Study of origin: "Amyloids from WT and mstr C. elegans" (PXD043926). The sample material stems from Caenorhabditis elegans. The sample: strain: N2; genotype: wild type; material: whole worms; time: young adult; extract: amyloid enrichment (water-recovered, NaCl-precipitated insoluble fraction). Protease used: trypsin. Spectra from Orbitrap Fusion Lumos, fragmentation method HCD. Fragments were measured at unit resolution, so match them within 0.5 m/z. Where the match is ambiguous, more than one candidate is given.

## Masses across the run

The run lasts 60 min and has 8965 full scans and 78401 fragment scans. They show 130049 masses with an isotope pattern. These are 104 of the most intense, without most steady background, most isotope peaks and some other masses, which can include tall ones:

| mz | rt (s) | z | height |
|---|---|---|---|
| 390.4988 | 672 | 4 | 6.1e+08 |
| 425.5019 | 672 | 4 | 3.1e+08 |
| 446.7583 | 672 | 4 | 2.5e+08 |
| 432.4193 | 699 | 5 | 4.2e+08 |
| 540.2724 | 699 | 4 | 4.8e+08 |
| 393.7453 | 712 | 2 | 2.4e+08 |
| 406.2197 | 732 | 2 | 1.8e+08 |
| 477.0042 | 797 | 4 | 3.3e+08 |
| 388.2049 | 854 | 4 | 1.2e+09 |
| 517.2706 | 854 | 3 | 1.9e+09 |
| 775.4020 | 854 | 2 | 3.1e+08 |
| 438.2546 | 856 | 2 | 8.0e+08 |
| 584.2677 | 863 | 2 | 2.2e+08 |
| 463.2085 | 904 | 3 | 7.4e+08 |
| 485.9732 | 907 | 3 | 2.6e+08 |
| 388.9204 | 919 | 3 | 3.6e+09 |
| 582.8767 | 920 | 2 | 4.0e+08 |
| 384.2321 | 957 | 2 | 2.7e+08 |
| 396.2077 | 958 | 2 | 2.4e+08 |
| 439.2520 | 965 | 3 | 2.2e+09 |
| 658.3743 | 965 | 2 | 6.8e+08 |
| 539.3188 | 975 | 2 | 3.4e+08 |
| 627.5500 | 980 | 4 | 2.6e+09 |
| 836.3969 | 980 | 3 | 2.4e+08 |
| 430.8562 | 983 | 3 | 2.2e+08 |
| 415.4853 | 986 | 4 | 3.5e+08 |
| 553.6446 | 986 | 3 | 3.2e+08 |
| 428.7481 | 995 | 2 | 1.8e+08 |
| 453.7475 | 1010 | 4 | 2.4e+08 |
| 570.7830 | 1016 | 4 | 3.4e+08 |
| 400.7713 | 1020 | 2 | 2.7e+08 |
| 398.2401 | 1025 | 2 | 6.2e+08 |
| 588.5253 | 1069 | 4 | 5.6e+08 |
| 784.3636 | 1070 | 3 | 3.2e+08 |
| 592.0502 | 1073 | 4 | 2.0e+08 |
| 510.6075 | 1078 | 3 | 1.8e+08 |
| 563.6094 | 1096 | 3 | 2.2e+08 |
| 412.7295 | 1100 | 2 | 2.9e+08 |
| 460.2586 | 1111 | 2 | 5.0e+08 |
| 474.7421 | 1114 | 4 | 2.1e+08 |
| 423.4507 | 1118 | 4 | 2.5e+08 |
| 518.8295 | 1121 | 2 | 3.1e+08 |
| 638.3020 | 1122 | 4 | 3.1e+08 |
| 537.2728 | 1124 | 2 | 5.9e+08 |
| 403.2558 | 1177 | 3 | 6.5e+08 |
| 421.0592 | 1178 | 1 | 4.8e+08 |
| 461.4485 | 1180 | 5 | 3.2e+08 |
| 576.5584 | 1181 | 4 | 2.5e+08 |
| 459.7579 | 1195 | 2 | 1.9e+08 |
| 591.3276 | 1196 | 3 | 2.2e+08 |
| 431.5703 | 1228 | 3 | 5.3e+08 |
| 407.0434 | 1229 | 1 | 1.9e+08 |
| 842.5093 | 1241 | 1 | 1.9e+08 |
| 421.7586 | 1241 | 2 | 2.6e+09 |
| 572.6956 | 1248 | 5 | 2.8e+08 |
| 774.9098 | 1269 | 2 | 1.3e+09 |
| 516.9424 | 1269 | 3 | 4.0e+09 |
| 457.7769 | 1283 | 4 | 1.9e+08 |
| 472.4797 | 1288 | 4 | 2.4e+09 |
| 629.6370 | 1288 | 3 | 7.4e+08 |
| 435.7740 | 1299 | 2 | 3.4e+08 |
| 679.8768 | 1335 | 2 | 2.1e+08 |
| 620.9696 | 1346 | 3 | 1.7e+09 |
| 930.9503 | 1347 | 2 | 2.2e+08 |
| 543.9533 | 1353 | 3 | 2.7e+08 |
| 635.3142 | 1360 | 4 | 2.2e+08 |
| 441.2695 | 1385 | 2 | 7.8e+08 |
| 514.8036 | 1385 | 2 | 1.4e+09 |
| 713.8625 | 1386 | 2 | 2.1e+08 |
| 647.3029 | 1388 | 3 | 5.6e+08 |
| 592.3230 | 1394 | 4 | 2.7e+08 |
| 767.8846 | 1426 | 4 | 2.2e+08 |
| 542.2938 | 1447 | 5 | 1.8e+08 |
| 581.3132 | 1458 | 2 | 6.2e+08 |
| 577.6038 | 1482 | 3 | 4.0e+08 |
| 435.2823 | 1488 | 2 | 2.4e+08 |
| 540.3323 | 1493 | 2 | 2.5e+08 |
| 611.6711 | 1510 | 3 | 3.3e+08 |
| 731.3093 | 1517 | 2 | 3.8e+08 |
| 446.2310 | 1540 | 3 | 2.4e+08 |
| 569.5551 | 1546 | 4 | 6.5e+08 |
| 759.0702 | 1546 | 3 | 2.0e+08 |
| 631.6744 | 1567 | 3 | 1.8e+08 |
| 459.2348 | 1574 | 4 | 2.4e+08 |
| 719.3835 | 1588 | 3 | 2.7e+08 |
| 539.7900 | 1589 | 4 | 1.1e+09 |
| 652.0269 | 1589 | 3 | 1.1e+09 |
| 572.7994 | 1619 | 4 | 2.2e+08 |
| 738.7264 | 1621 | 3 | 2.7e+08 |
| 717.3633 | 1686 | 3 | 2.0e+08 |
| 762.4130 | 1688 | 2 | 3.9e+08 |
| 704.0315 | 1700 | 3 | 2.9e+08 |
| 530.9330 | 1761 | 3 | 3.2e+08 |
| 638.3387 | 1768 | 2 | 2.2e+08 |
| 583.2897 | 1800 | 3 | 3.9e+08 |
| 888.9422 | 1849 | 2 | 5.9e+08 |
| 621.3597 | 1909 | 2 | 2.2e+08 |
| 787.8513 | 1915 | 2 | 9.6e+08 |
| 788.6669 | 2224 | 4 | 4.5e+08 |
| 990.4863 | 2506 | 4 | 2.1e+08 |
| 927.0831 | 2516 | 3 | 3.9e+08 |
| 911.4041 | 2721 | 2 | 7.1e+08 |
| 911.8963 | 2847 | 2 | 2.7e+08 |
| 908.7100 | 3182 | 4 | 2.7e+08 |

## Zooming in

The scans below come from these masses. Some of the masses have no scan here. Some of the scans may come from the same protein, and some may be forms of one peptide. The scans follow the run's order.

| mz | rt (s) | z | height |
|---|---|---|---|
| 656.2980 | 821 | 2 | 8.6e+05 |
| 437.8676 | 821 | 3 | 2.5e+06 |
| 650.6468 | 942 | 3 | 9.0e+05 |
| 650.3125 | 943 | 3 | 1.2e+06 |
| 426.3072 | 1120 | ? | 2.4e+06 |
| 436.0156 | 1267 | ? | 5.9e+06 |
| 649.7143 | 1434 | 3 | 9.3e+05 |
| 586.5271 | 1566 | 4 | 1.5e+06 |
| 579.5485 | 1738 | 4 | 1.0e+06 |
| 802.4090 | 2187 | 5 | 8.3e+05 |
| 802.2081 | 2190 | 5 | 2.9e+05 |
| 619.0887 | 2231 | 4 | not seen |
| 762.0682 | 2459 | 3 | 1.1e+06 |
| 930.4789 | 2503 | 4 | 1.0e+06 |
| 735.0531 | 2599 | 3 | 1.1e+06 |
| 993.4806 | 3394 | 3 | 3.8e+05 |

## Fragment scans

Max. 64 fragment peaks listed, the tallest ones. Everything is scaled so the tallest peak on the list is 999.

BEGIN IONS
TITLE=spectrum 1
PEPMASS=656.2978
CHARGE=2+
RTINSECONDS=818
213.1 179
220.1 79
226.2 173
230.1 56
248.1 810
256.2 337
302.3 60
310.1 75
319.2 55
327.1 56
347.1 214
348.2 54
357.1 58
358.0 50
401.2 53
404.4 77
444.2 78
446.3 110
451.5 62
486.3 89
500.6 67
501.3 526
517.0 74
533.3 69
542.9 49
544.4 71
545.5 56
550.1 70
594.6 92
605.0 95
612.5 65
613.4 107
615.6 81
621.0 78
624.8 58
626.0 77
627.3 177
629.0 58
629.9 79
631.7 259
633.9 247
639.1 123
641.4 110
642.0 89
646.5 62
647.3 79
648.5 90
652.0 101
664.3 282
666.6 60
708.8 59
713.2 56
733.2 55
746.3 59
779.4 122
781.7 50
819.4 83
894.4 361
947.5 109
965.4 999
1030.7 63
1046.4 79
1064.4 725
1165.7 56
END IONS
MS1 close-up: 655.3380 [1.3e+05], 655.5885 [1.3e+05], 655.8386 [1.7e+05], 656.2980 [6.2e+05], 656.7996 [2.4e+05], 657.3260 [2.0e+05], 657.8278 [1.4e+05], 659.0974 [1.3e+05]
Peptide call: SC(cam)VADDYPKEK [0.99]
Peak assignments: y4 = 501.3 | y5 = 664.3 | y6 = 779.4 | y7 = 894.4 | y8 = 965.4 | y9 = 1064.4 | b2 = 248.1 | b3 = 347.1 | b5 = 533.3 | y8-18 = 947.5 | y9-18 = 1046.4 | b2-18 = 230.1 | a2 = 220.1 | a3 = 319.2

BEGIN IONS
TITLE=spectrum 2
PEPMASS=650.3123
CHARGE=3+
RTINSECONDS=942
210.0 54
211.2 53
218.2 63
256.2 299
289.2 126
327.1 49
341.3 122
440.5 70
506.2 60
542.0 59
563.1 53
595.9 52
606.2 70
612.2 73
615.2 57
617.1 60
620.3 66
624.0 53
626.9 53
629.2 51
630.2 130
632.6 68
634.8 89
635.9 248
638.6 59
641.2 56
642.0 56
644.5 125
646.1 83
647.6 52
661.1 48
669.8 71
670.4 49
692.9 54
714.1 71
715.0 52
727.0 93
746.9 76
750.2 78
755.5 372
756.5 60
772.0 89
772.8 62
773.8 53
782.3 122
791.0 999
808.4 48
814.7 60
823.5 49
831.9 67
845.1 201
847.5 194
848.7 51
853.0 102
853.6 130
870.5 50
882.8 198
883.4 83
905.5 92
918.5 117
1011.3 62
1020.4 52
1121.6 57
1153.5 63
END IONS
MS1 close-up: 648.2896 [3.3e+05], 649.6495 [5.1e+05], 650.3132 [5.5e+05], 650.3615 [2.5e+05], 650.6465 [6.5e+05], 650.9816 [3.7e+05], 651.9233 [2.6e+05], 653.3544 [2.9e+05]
Peptide call: LAAIAGNC(cam)GTDAEC(cam)KQAAK [0.99]
Peak assignments: y2 = 218.2 | y3 = 289.2 | y8 = 905.5 | y9 = 1020.4 | y10 = 1121.6 | y12^2+ = 669.8 | y13^2+ = 727.0 | y14^2+ = 755.5 | y15^2+ = 791.0 | y16^2+ = 847.5 | y17^2+ = 882.8 | y18^2+ = 918.5 | b3 = 256.2 | y15-17^2+ or y15-18^2+ = 782.3 | precursor-18^3+ = 644.5

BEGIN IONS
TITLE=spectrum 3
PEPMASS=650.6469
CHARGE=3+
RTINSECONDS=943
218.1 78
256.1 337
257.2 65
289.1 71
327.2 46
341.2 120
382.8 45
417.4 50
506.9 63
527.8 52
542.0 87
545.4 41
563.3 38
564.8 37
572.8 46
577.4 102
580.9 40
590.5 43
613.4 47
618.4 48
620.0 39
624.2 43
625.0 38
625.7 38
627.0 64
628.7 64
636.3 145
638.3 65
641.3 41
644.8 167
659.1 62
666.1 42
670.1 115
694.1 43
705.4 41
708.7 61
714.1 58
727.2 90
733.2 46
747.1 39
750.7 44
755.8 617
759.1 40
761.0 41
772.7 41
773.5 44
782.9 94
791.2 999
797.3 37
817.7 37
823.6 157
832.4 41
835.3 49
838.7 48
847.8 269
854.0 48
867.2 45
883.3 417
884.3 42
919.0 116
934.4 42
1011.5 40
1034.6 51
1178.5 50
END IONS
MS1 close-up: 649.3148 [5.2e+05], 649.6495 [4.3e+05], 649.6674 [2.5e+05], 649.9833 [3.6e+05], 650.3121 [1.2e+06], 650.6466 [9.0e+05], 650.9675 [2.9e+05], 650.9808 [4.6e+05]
Relative to scan 2, the neutral mass is about 1.00 Da heavier. Shared peaks include scan 2's y2, y3, y12^2+, y13^2+, y14^2+, y15^2+, y16^2+ and y17^2+.
Peptide call: LAAIAGN(deam)C(cam)GTDAEC(cam)KQAAK [0.80]; LAAIAGNC(cam)GTDAEC(cam)KQAAK isolated at M+1 [0.10]
The extra dalton could be deamidation or an isotope peak.
Peak assignments, taking the likeliest candidate: y2 = 218.1 | y3 = 289.1 | y4 = 417.4 | y5 = 545.4 | y6 = 705.4 | y11 = 1178.5 | y12^2+ = 670.1 | y13^2+ = 727.2 | y14^2+ = 755.8 | y15^2+ = 791.2 | y16^2+ = 847.8 | y17^2+ = 883.3 | y18^2+ = 919.0 | b3 = 256.1 | a4 or y9^3+ = 341.2 | precursor-18^3+ = 644.8

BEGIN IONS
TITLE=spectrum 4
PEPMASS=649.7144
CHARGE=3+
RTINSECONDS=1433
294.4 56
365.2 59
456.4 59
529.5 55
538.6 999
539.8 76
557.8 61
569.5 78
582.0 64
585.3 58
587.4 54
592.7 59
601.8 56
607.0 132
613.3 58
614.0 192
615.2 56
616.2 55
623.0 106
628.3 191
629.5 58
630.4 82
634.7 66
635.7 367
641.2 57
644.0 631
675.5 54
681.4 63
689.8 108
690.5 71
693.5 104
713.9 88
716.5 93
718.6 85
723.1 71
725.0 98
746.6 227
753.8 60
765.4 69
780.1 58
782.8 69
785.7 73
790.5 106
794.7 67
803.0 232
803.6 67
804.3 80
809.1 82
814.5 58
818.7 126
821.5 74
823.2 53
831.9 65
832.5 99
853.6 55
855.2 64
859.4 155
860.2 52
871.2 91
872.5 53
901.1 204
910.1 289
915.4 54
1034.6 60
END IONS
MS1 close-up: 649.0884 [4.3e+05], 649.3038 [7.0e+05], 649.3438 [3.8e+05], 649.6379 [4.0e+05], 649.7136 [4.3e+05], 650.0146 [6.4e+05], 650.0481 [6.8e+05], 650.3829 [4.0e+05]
Peptide call: KTLLITDKNVQNTIAFK [0.99]
Peak assignments: y3 = 365.2 | y6 = 693.5 | y7 = 821.5 | y9 = 1034.6 | y10^2+ = 582.0 | y12^2+ = 689.8 | y13^2+ = 746.6 | y14^2+ = 803.0 | y15^2+ = 859.4 | y16^2+ = 910.1 | y16^3+ = 607.0 | b4 = 456.4 | b5 = 569.5 | b7 = 785.7 | b11^2+ = 628.3 | y11-18^2+ = 630.4 | b15-18^2+ = 818.7 | b16^2+ or y16-18^2+ = 901.1 | precursor-18^3+ = 644.0

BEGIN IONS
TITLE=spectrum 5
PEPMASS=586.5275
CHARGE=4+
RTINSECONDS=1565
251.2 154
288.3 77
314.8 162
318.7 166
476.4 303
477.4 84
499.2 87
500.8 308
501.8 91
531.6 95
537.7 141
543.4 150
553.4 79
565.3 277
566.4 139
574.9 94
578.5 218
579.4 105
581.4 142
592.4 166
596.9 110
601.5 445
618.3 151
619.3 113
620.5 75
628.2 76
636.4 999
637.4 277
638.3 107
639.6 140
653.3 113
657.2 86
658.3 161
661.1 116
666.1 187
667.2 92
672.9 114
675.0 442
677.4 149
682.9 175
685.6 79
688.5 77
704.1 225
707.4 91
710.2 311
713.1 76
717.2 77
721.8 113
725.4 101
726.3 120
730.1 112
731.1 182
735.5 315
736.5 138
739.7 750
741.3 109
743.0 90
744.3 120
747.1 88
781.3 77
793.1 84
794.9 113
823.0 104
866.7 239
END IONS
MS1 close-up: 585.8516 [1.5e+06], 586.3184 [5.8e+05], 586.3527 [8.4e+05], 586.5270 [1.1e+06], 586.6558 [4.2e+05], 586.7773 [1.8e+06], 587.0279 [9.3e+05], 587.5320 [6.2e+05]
Peptide call: LHGNNKSTDYAFEMVC(cam)STLR [0.98]
Peak assignments: y2 = 288.3 | y4 = 476.4 | y5 = 636.4 | y6 = 735.5 | b2 = 251.2 | b11^2+ = 601.5 | b12^2+ = 675.0 | b13^2+ = 739.7 | y5-18 = 618.3 | y4 13C = 477.4 | y5 13C = 637.4 | y6 13C = 736.5

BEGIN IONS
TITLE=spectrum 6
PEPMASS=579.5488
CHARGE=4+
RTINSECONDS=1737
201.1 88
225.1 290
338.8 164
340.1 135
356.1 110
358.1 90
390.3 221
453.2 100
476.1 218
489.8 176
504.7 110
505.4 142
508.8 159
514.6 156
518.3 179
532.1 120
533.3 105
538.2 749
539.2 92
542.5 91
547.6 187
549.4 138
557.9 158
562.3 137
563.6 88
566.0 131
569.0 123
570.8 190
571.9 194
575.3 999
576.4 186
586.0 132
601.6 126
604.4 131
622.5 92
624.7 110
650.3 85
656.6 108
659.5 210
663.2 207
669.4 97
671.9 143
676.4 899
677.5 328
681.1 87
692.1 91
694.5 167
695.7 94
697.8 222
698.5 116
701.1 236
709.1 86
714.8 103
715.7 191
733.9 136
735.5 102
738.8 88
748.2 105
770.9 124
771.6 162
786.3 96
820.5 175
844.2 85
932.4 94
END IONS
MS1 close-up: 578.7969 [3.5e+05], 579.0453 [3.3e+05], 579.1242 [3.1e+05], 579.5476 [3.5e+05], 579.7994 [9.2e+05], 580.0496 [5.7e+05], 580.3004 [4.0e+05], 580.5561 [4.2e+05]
Peptide call: SHDLFDELRKVEAVTGQQSR [0.99]
Peak assignments: y3 = 390.3 | y4 = 518.3 | y5 = 575.3 | y6 = 676.4 | y10^2+ = 538.2 | b2 = 225.1 | b3 = 340.1 | b4 = 453.2 | b12^2+ = 735.5 | b13^2+ = 770.9 | b14^2+ = 820.5 | y5 13C = 576.4 | y6 13C = 677.5

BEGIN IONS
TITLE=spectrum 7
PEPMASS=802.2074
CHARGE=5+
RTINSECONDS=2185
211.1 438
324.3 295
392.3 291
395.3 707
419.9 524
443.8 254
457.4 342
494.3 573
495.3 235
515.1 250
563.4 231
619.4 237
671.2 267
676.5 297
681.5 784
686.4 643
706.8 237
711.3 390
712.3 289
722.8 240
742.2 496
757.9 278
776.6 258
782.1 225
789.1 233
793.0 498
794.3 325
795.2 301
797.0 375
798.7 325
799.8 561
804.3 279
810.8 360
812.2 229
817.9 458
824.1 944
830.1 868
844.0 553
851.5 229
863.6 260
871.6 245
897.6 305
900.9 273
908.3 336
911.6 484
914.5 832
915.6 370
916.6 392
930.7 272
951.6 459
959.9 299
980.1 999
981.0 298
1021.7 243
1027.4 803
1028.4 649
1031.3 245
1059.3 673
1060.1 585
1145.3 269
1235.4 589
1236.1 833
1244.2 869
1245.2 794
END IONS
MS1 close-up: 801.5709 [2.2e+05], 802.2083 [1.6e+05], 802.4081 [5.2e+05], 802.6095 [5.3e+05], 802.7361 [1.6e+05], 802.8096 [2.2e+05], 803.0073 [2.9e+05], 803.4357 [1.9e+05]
Peptide call: SMQPKNPMLPLIAVPTTAGTGSETTAAAIMDLPEHKC(cam)K [0.99]
Peak assignments: y7 = 911.6 | y20^2+ = 1059.3 | y22^2+ = 1145.3 | y24^2+ = 1244.2 | y24^3+ = 830.1 | b6 = 686.4 | b7^2+ = 392.3 | b8 = 914.5 | b9 = 1027.4 | b11^2+ = 619.4 | y19-18^2+ = 1021.7 | y20^3+ or y12^2+ = 706.8 | b8 13C = 915.6 | b9 13C = 1028.4

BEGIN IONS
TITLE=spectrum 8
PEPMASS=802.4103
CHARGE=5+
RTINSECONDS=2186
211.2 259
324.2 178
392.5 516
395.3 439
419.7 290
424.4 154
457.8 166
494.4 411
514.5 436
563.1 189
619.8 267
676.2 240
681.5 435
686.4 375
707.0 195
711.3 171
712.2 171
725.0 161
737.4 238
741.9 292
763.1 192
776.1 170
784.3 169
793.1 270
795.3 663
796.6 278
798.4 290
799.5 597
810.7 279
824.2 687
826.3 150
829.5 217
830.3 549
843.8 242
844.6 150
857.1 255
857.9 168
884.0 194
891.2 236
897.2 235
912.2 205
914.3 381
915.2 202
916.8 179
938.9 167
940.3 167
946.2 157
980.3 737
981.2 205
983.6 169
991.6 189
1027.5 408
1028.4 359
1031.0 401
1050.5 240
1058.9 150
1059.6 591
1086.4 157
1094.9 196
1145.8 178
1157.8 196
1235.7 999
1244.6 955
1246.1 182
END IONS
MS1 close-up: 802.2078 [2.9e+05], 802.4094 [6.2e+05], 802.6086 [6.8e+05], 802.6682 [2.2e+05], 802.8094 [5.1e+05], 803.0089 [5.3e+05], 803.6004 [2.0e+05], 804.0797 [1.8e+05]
Peptide call: SMQPKNPMLPLIAVPTTAGTGSETTAAAIMDLPEHKC(cam)K isolated at M+1 [0.99]
Peak assignments: y6 = 798.4 | y12^2+ = 707.0 | y14^2+ = 793.1 | y18^2+ = 980.3 | y20^2+ = 1058.9 | y21^2+ = 1094.9 | b6 = 686.4 | b7^2+ = 392.5 | b8 = 914.3 | b8^2+ = 457.8 | b9 = 1027.5 | b9^2+ = 514.5 | b13^2+ = 711.3 | b18^2+ = 946.2 | b8 13C = 915.2

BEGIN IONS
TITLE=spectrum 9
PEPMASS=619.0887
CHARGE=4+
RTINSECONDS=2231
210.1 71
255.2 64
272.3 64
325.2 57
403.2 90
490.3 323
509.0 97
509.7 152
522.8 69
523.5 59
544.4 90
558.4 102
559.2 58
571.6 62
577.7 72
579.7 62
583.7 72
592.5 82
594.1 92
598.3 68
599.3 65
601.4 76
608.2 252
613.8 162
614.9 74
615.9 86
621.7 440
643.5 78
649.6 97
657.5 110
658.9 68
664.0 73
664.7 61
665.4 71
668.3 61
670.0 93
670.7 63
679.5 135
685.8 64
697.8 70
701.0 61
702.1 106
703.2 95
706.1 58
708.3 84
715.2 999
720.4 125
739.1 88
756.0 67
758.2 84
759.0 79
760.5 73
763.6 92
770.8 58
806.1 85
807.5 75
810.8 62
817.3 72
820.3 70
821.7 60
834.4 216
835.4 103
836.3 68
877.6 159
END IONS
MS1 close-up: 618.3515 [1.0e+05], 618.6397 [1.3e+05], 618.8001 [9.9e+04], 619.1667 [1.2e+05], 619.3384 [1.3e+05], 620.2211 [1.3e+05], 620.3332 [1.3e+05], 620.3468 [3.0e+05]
Peptide call: LRC(cam)IKPYLAVVDPLNVMSMPR isolated at M+1 [0.98]
Peak assignments: y3 = 403.2 | y4 = 490.3 | y6 = 720.4 | y7 = 834.4 | y12^2+ = 679.5 | b9^2+ = 558.4 | b10^2+ = 608.2 | b11^2+ = 657.5 | b13^2+ = 763.6 | y2-17 = 255.2 | y13^2+ or b12^2+ = 715.2 | y7 13C = 835.4

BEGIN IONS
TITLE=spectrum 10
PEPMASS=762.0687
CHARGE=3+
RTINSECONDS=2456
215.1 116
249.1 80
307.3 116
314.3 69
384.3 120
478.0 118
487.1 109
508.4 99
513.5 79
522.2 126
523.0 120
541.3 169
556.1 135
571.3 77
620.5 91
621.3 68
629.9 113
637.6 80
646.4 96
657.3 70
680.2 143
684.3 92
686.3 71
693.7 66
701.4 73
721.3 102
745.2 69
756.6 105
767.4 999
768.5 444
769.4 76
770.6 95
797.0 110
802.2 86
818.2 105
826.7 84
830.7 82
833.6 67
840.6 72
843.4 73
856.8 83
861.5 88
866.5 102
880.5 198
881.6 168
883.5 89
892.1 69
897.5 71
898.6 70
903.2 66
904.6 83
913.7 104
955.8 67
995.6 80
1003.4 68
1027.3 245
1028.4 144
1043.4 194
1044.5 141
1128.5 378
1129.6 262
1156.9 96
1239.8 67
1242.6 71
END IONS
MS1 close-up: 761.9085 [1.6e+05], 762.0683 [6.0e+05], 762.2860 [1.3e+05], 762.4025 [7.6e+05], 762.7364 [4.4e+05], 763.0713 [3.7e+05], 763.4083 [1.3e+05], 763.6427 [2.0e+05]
Peptide call: LTKLDLSSNAITFLPESFC(cam)K [0.99]
Peak assignments: y4 = 541.3 | y6 = 767.4 | y6^2+ = 384.3 | y7 = 880.5 | y9 = 1128.5 | y11^2+ = 657.3 | b2 = 215.1 | b5 = 571.3 | b6 = 684.3 | b10^2+ = 522.2 | b8-18 = 840.6 | b10-18^2+ = 513.5 | b12-18^2+ = 620.5 | y6 13C = 768.5 | y9 13C = 1129.6

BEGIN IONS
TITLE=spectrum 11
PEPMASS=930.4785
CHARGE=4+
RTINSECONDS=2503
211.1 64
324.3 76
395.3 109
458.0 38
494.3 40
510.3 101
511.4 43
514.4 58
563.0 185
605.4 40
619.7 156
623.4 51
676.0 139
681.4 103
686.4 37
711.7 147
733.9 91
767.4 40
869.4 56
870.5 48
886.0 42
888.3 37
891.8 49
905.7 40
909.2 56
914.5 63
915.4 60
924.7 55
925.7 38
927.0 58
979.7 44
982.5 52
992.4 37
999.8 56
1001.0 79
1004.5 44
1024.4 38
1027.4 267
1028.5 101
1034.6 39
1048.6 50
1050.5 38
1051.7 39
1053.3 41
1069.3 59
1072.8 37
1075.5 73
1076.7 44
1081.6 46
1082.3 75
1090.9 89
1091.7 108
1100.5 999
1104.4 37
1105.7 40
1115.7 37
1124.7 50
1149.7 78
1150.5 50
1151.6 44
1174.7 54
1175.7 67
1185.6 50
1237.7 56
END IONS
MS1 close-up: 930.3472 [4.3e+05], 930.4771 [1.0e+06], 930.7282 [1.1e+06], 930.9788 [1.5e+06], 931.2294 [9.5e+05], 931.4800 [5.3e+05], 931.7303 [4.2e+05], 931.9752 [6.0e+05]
Against scan 7, this peptide measures about 288.12 Da lighter. Recurring here: that scan's b6, b8, b9 and b11^2+. Moved by the same mass, divided by the ion's charge: scan 7's y7 to 623.4 (y5 here), y22^2+ to 1001.0 (y20^2+ here), y24^2+ to 1100.5 (y22^2+ here), y24^3+ to 733.9 (y22^3+ here).
Peptide call: SMQPKNPMLPLIAVPTTAGTGSETTAAAIMDLPEHK [0.90]
Peak assignments: y4 = 510.3 | y5 = 623.4 | y7 = 869.4 | y8 = 982.5 | y20^2+ = 1001.0 | y21^2+ = 1051.7 | y22^2+ = 1100.5 | y22^3+ = 733.9 | y23^2+ = 1149.7 | b6 = 686.4 | b8 = 914.5 | b9 = 1027.4 | b11 = 1237.7 | b11^2+ = 619.7 | b12^2+ = 676.0 | b13^2+ = 711.7 | y3-18 = 395.3 | y5-18 = 605.4 | y22-18^2+ = 1090.9 | b10^2+ or y10^2+ = 563.0 | y4 13C = 511.4 | b9 13C = 1028.5

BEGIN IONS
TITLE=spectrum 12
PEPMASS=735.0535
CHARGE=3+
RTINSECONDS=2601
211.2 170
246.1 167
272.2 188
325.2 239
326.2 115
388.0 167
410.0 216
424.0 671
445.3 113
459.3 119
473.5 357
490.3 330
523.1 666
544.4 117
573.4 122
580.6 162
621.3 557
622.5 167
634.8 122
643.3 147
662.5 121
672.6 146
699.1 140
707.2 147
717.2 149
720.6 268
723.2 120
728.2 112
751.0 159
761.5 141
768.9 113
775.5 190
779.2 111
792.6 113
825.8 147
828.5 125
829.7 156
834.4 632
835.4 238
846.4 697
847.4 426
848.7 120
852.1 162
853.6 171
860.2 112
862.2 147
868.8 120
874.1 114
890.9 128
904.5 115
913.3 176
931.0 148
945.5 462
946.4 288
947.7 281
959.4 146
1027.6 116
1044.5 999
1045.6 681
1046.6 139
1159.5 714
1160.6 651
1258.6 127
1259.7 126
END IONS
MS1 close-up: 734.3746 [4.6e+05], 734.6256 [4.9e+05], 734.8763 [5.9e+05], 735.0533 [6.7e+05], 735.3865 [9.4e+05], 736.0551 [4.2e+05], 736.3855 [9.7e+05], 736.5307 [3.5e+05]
Peptide call: C(cam)IKPYLAVVDPLNVMSMPR [0.99]
Peak assignments: y2 = 272.2 | y4 = 490.3 | y5 = 621.3 | y7 = 834.4 | y9 = 1044.5 | y10 = 1159.5 | y11 = 1258.6 | b5 = 662.5 | b6 = 775.5 | b7 = 846.4 | b7^2+ = 424.0 | b8 = 945.5 | b8^2+ = 473.5 | b7-18 = 828.5 | a2 or y4^2+ = 246.1 | b9^2+ or y9^2+ = 523.1 | y10^2+ or b10^2+ = 580.6 | y5 13C = 622.5 | y7 13C = 835.4 | b7 13C = 847.4 | b8 13C = 946.4 | y9 13C = 1045.6 | y10 13C = 1160.6 | y11 13C = 1259.7

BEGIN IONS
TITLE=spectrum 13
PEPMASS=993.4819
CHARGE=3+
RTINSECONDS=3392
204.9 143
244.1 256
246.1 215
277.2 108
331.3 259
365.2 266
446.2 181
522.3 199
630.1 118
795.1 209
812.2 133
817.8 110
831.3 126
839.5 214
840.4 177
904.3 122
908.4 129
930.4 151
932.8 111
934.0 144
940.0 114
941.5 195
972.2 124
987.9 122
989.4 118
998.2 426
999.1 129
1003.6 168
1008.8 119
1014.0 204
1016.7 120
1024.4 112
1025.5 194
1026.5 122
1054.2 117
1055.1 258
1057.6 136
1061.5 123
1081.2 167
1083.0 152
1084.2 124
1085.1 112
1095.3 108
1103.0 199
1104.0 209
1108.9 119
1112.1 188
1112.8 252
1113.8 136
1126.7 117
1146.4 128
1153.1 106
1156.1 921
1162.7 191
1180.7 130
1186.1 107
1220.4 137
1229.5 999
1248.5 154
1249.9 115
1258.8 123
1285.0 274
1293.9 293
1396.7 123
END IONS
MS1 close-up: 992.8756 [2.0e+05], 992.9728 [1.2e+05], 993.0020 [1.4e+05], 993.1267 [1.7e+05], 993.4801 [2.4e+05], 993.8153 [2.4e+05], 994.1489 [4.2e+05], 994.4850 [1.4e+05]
Peptide call: GMGFEFSDIEMLTEAASHSVPNIAISPK [0.90]
Peak assignments: y2 = 244.1 | y3 = 331.3 | y8 = 839.5 | y10 = 1025.5 | y11 = 1162.7 | y19^2+ = 998.2 | y20^2+ = 1055.1 | y21^2+ = 1112.1 | y23^2+ = 1229.5 | y24^2+ = 1293.9 | b3 = 246.1 | b5 = 522.3 | y10 13C = 1026.5

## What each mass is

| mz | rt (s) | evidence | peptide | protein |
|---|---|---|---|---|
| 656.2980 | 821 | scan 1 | SC(cam)VADDYPKEK | hphd-1 |
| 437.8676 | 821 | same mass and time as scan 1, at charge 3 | SC(cam)VADDYPKEK | hphd-1 |
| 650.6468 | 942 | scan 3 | LAAIAGN(deam)C(cam)GTDAEC(cam)KQAAK (uncertain) | Disease resistance R13L4/SHOC-2-like LRR domain-containing protein (Q95ZS5) |
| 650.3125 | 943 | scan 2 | LAAIAGNC(cam)GTDAEC(cam)KQAAK | Disease resistance R13L4/SHOC-2-like LRR domain-containing protein (Q95ZS5) |
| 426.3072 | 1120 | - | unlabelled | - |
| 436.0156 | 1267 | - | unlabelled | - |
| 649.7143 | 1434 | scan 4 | KTLLITDKNVQNTIAFK | hphd-1 |
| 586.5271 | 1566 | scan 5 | LHGNNKSTDYAFEMVC(cam)STLR | hphd-1 |
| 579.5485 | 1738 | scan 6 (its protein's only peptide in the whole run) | SHDLFDELRKVEAVTGQQSR | col-42 (rests on one peptide) |
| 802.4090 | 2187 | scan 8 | SMQPKNPMLPLIAVPTTAGTGSETTAAAIMDLPEHKC(cam)K isolated at M+1 | hphd-1 |
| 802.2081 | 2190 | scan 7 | SMQPKNPMLPLIAVPTTAGTGSETTAAAIMDLPEHKC(cam)K | hphd-1 |
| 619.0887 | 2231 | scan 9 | LRC(cam)IKPYLAVVDPLNVMSMPR isolated at M+1 | hphd-1 |
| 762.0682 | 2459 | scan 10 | LTKLDLSSNAITFLPESFC(cam)K | Disease resistance R13L4/SHOC-2-like LRR domain-containing protein (Q95ZS5) |
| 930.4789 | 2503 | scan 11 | SMQPKNPMLPLIAVPTTAGTGSETTAAAIMDLPEHK | hphd-1 |
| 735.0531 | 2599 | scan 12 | C(cam)IKPYLAVVDPLNVMSMPR | hphd-1 |
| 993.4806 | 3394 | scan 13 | GMGFEFSDIEMLTEAASHSVPNIAISPK | hphd-1 |

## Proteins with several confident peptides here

- Scans 1, 4, 5, 7, 8, 9, 11, 12 and 13: 8 peptides of Hydroxyacid-oxoacid transhydrogenase, mitochondrial (hphd-1, Q9U2M4). These scans cover residues 33-52, 72-88, 168-205, 210-230, 339-349 and 420-447 of its 465 residues.
- Scans 2, 3 and 10: 2 peptides of Disease resistance R13L4/SHOC-2-like LRR domain-containing protein (CELE_F56A8.3, Q95ZS5). These scans cover residues 40-59 and 123-141 of its 444 residues.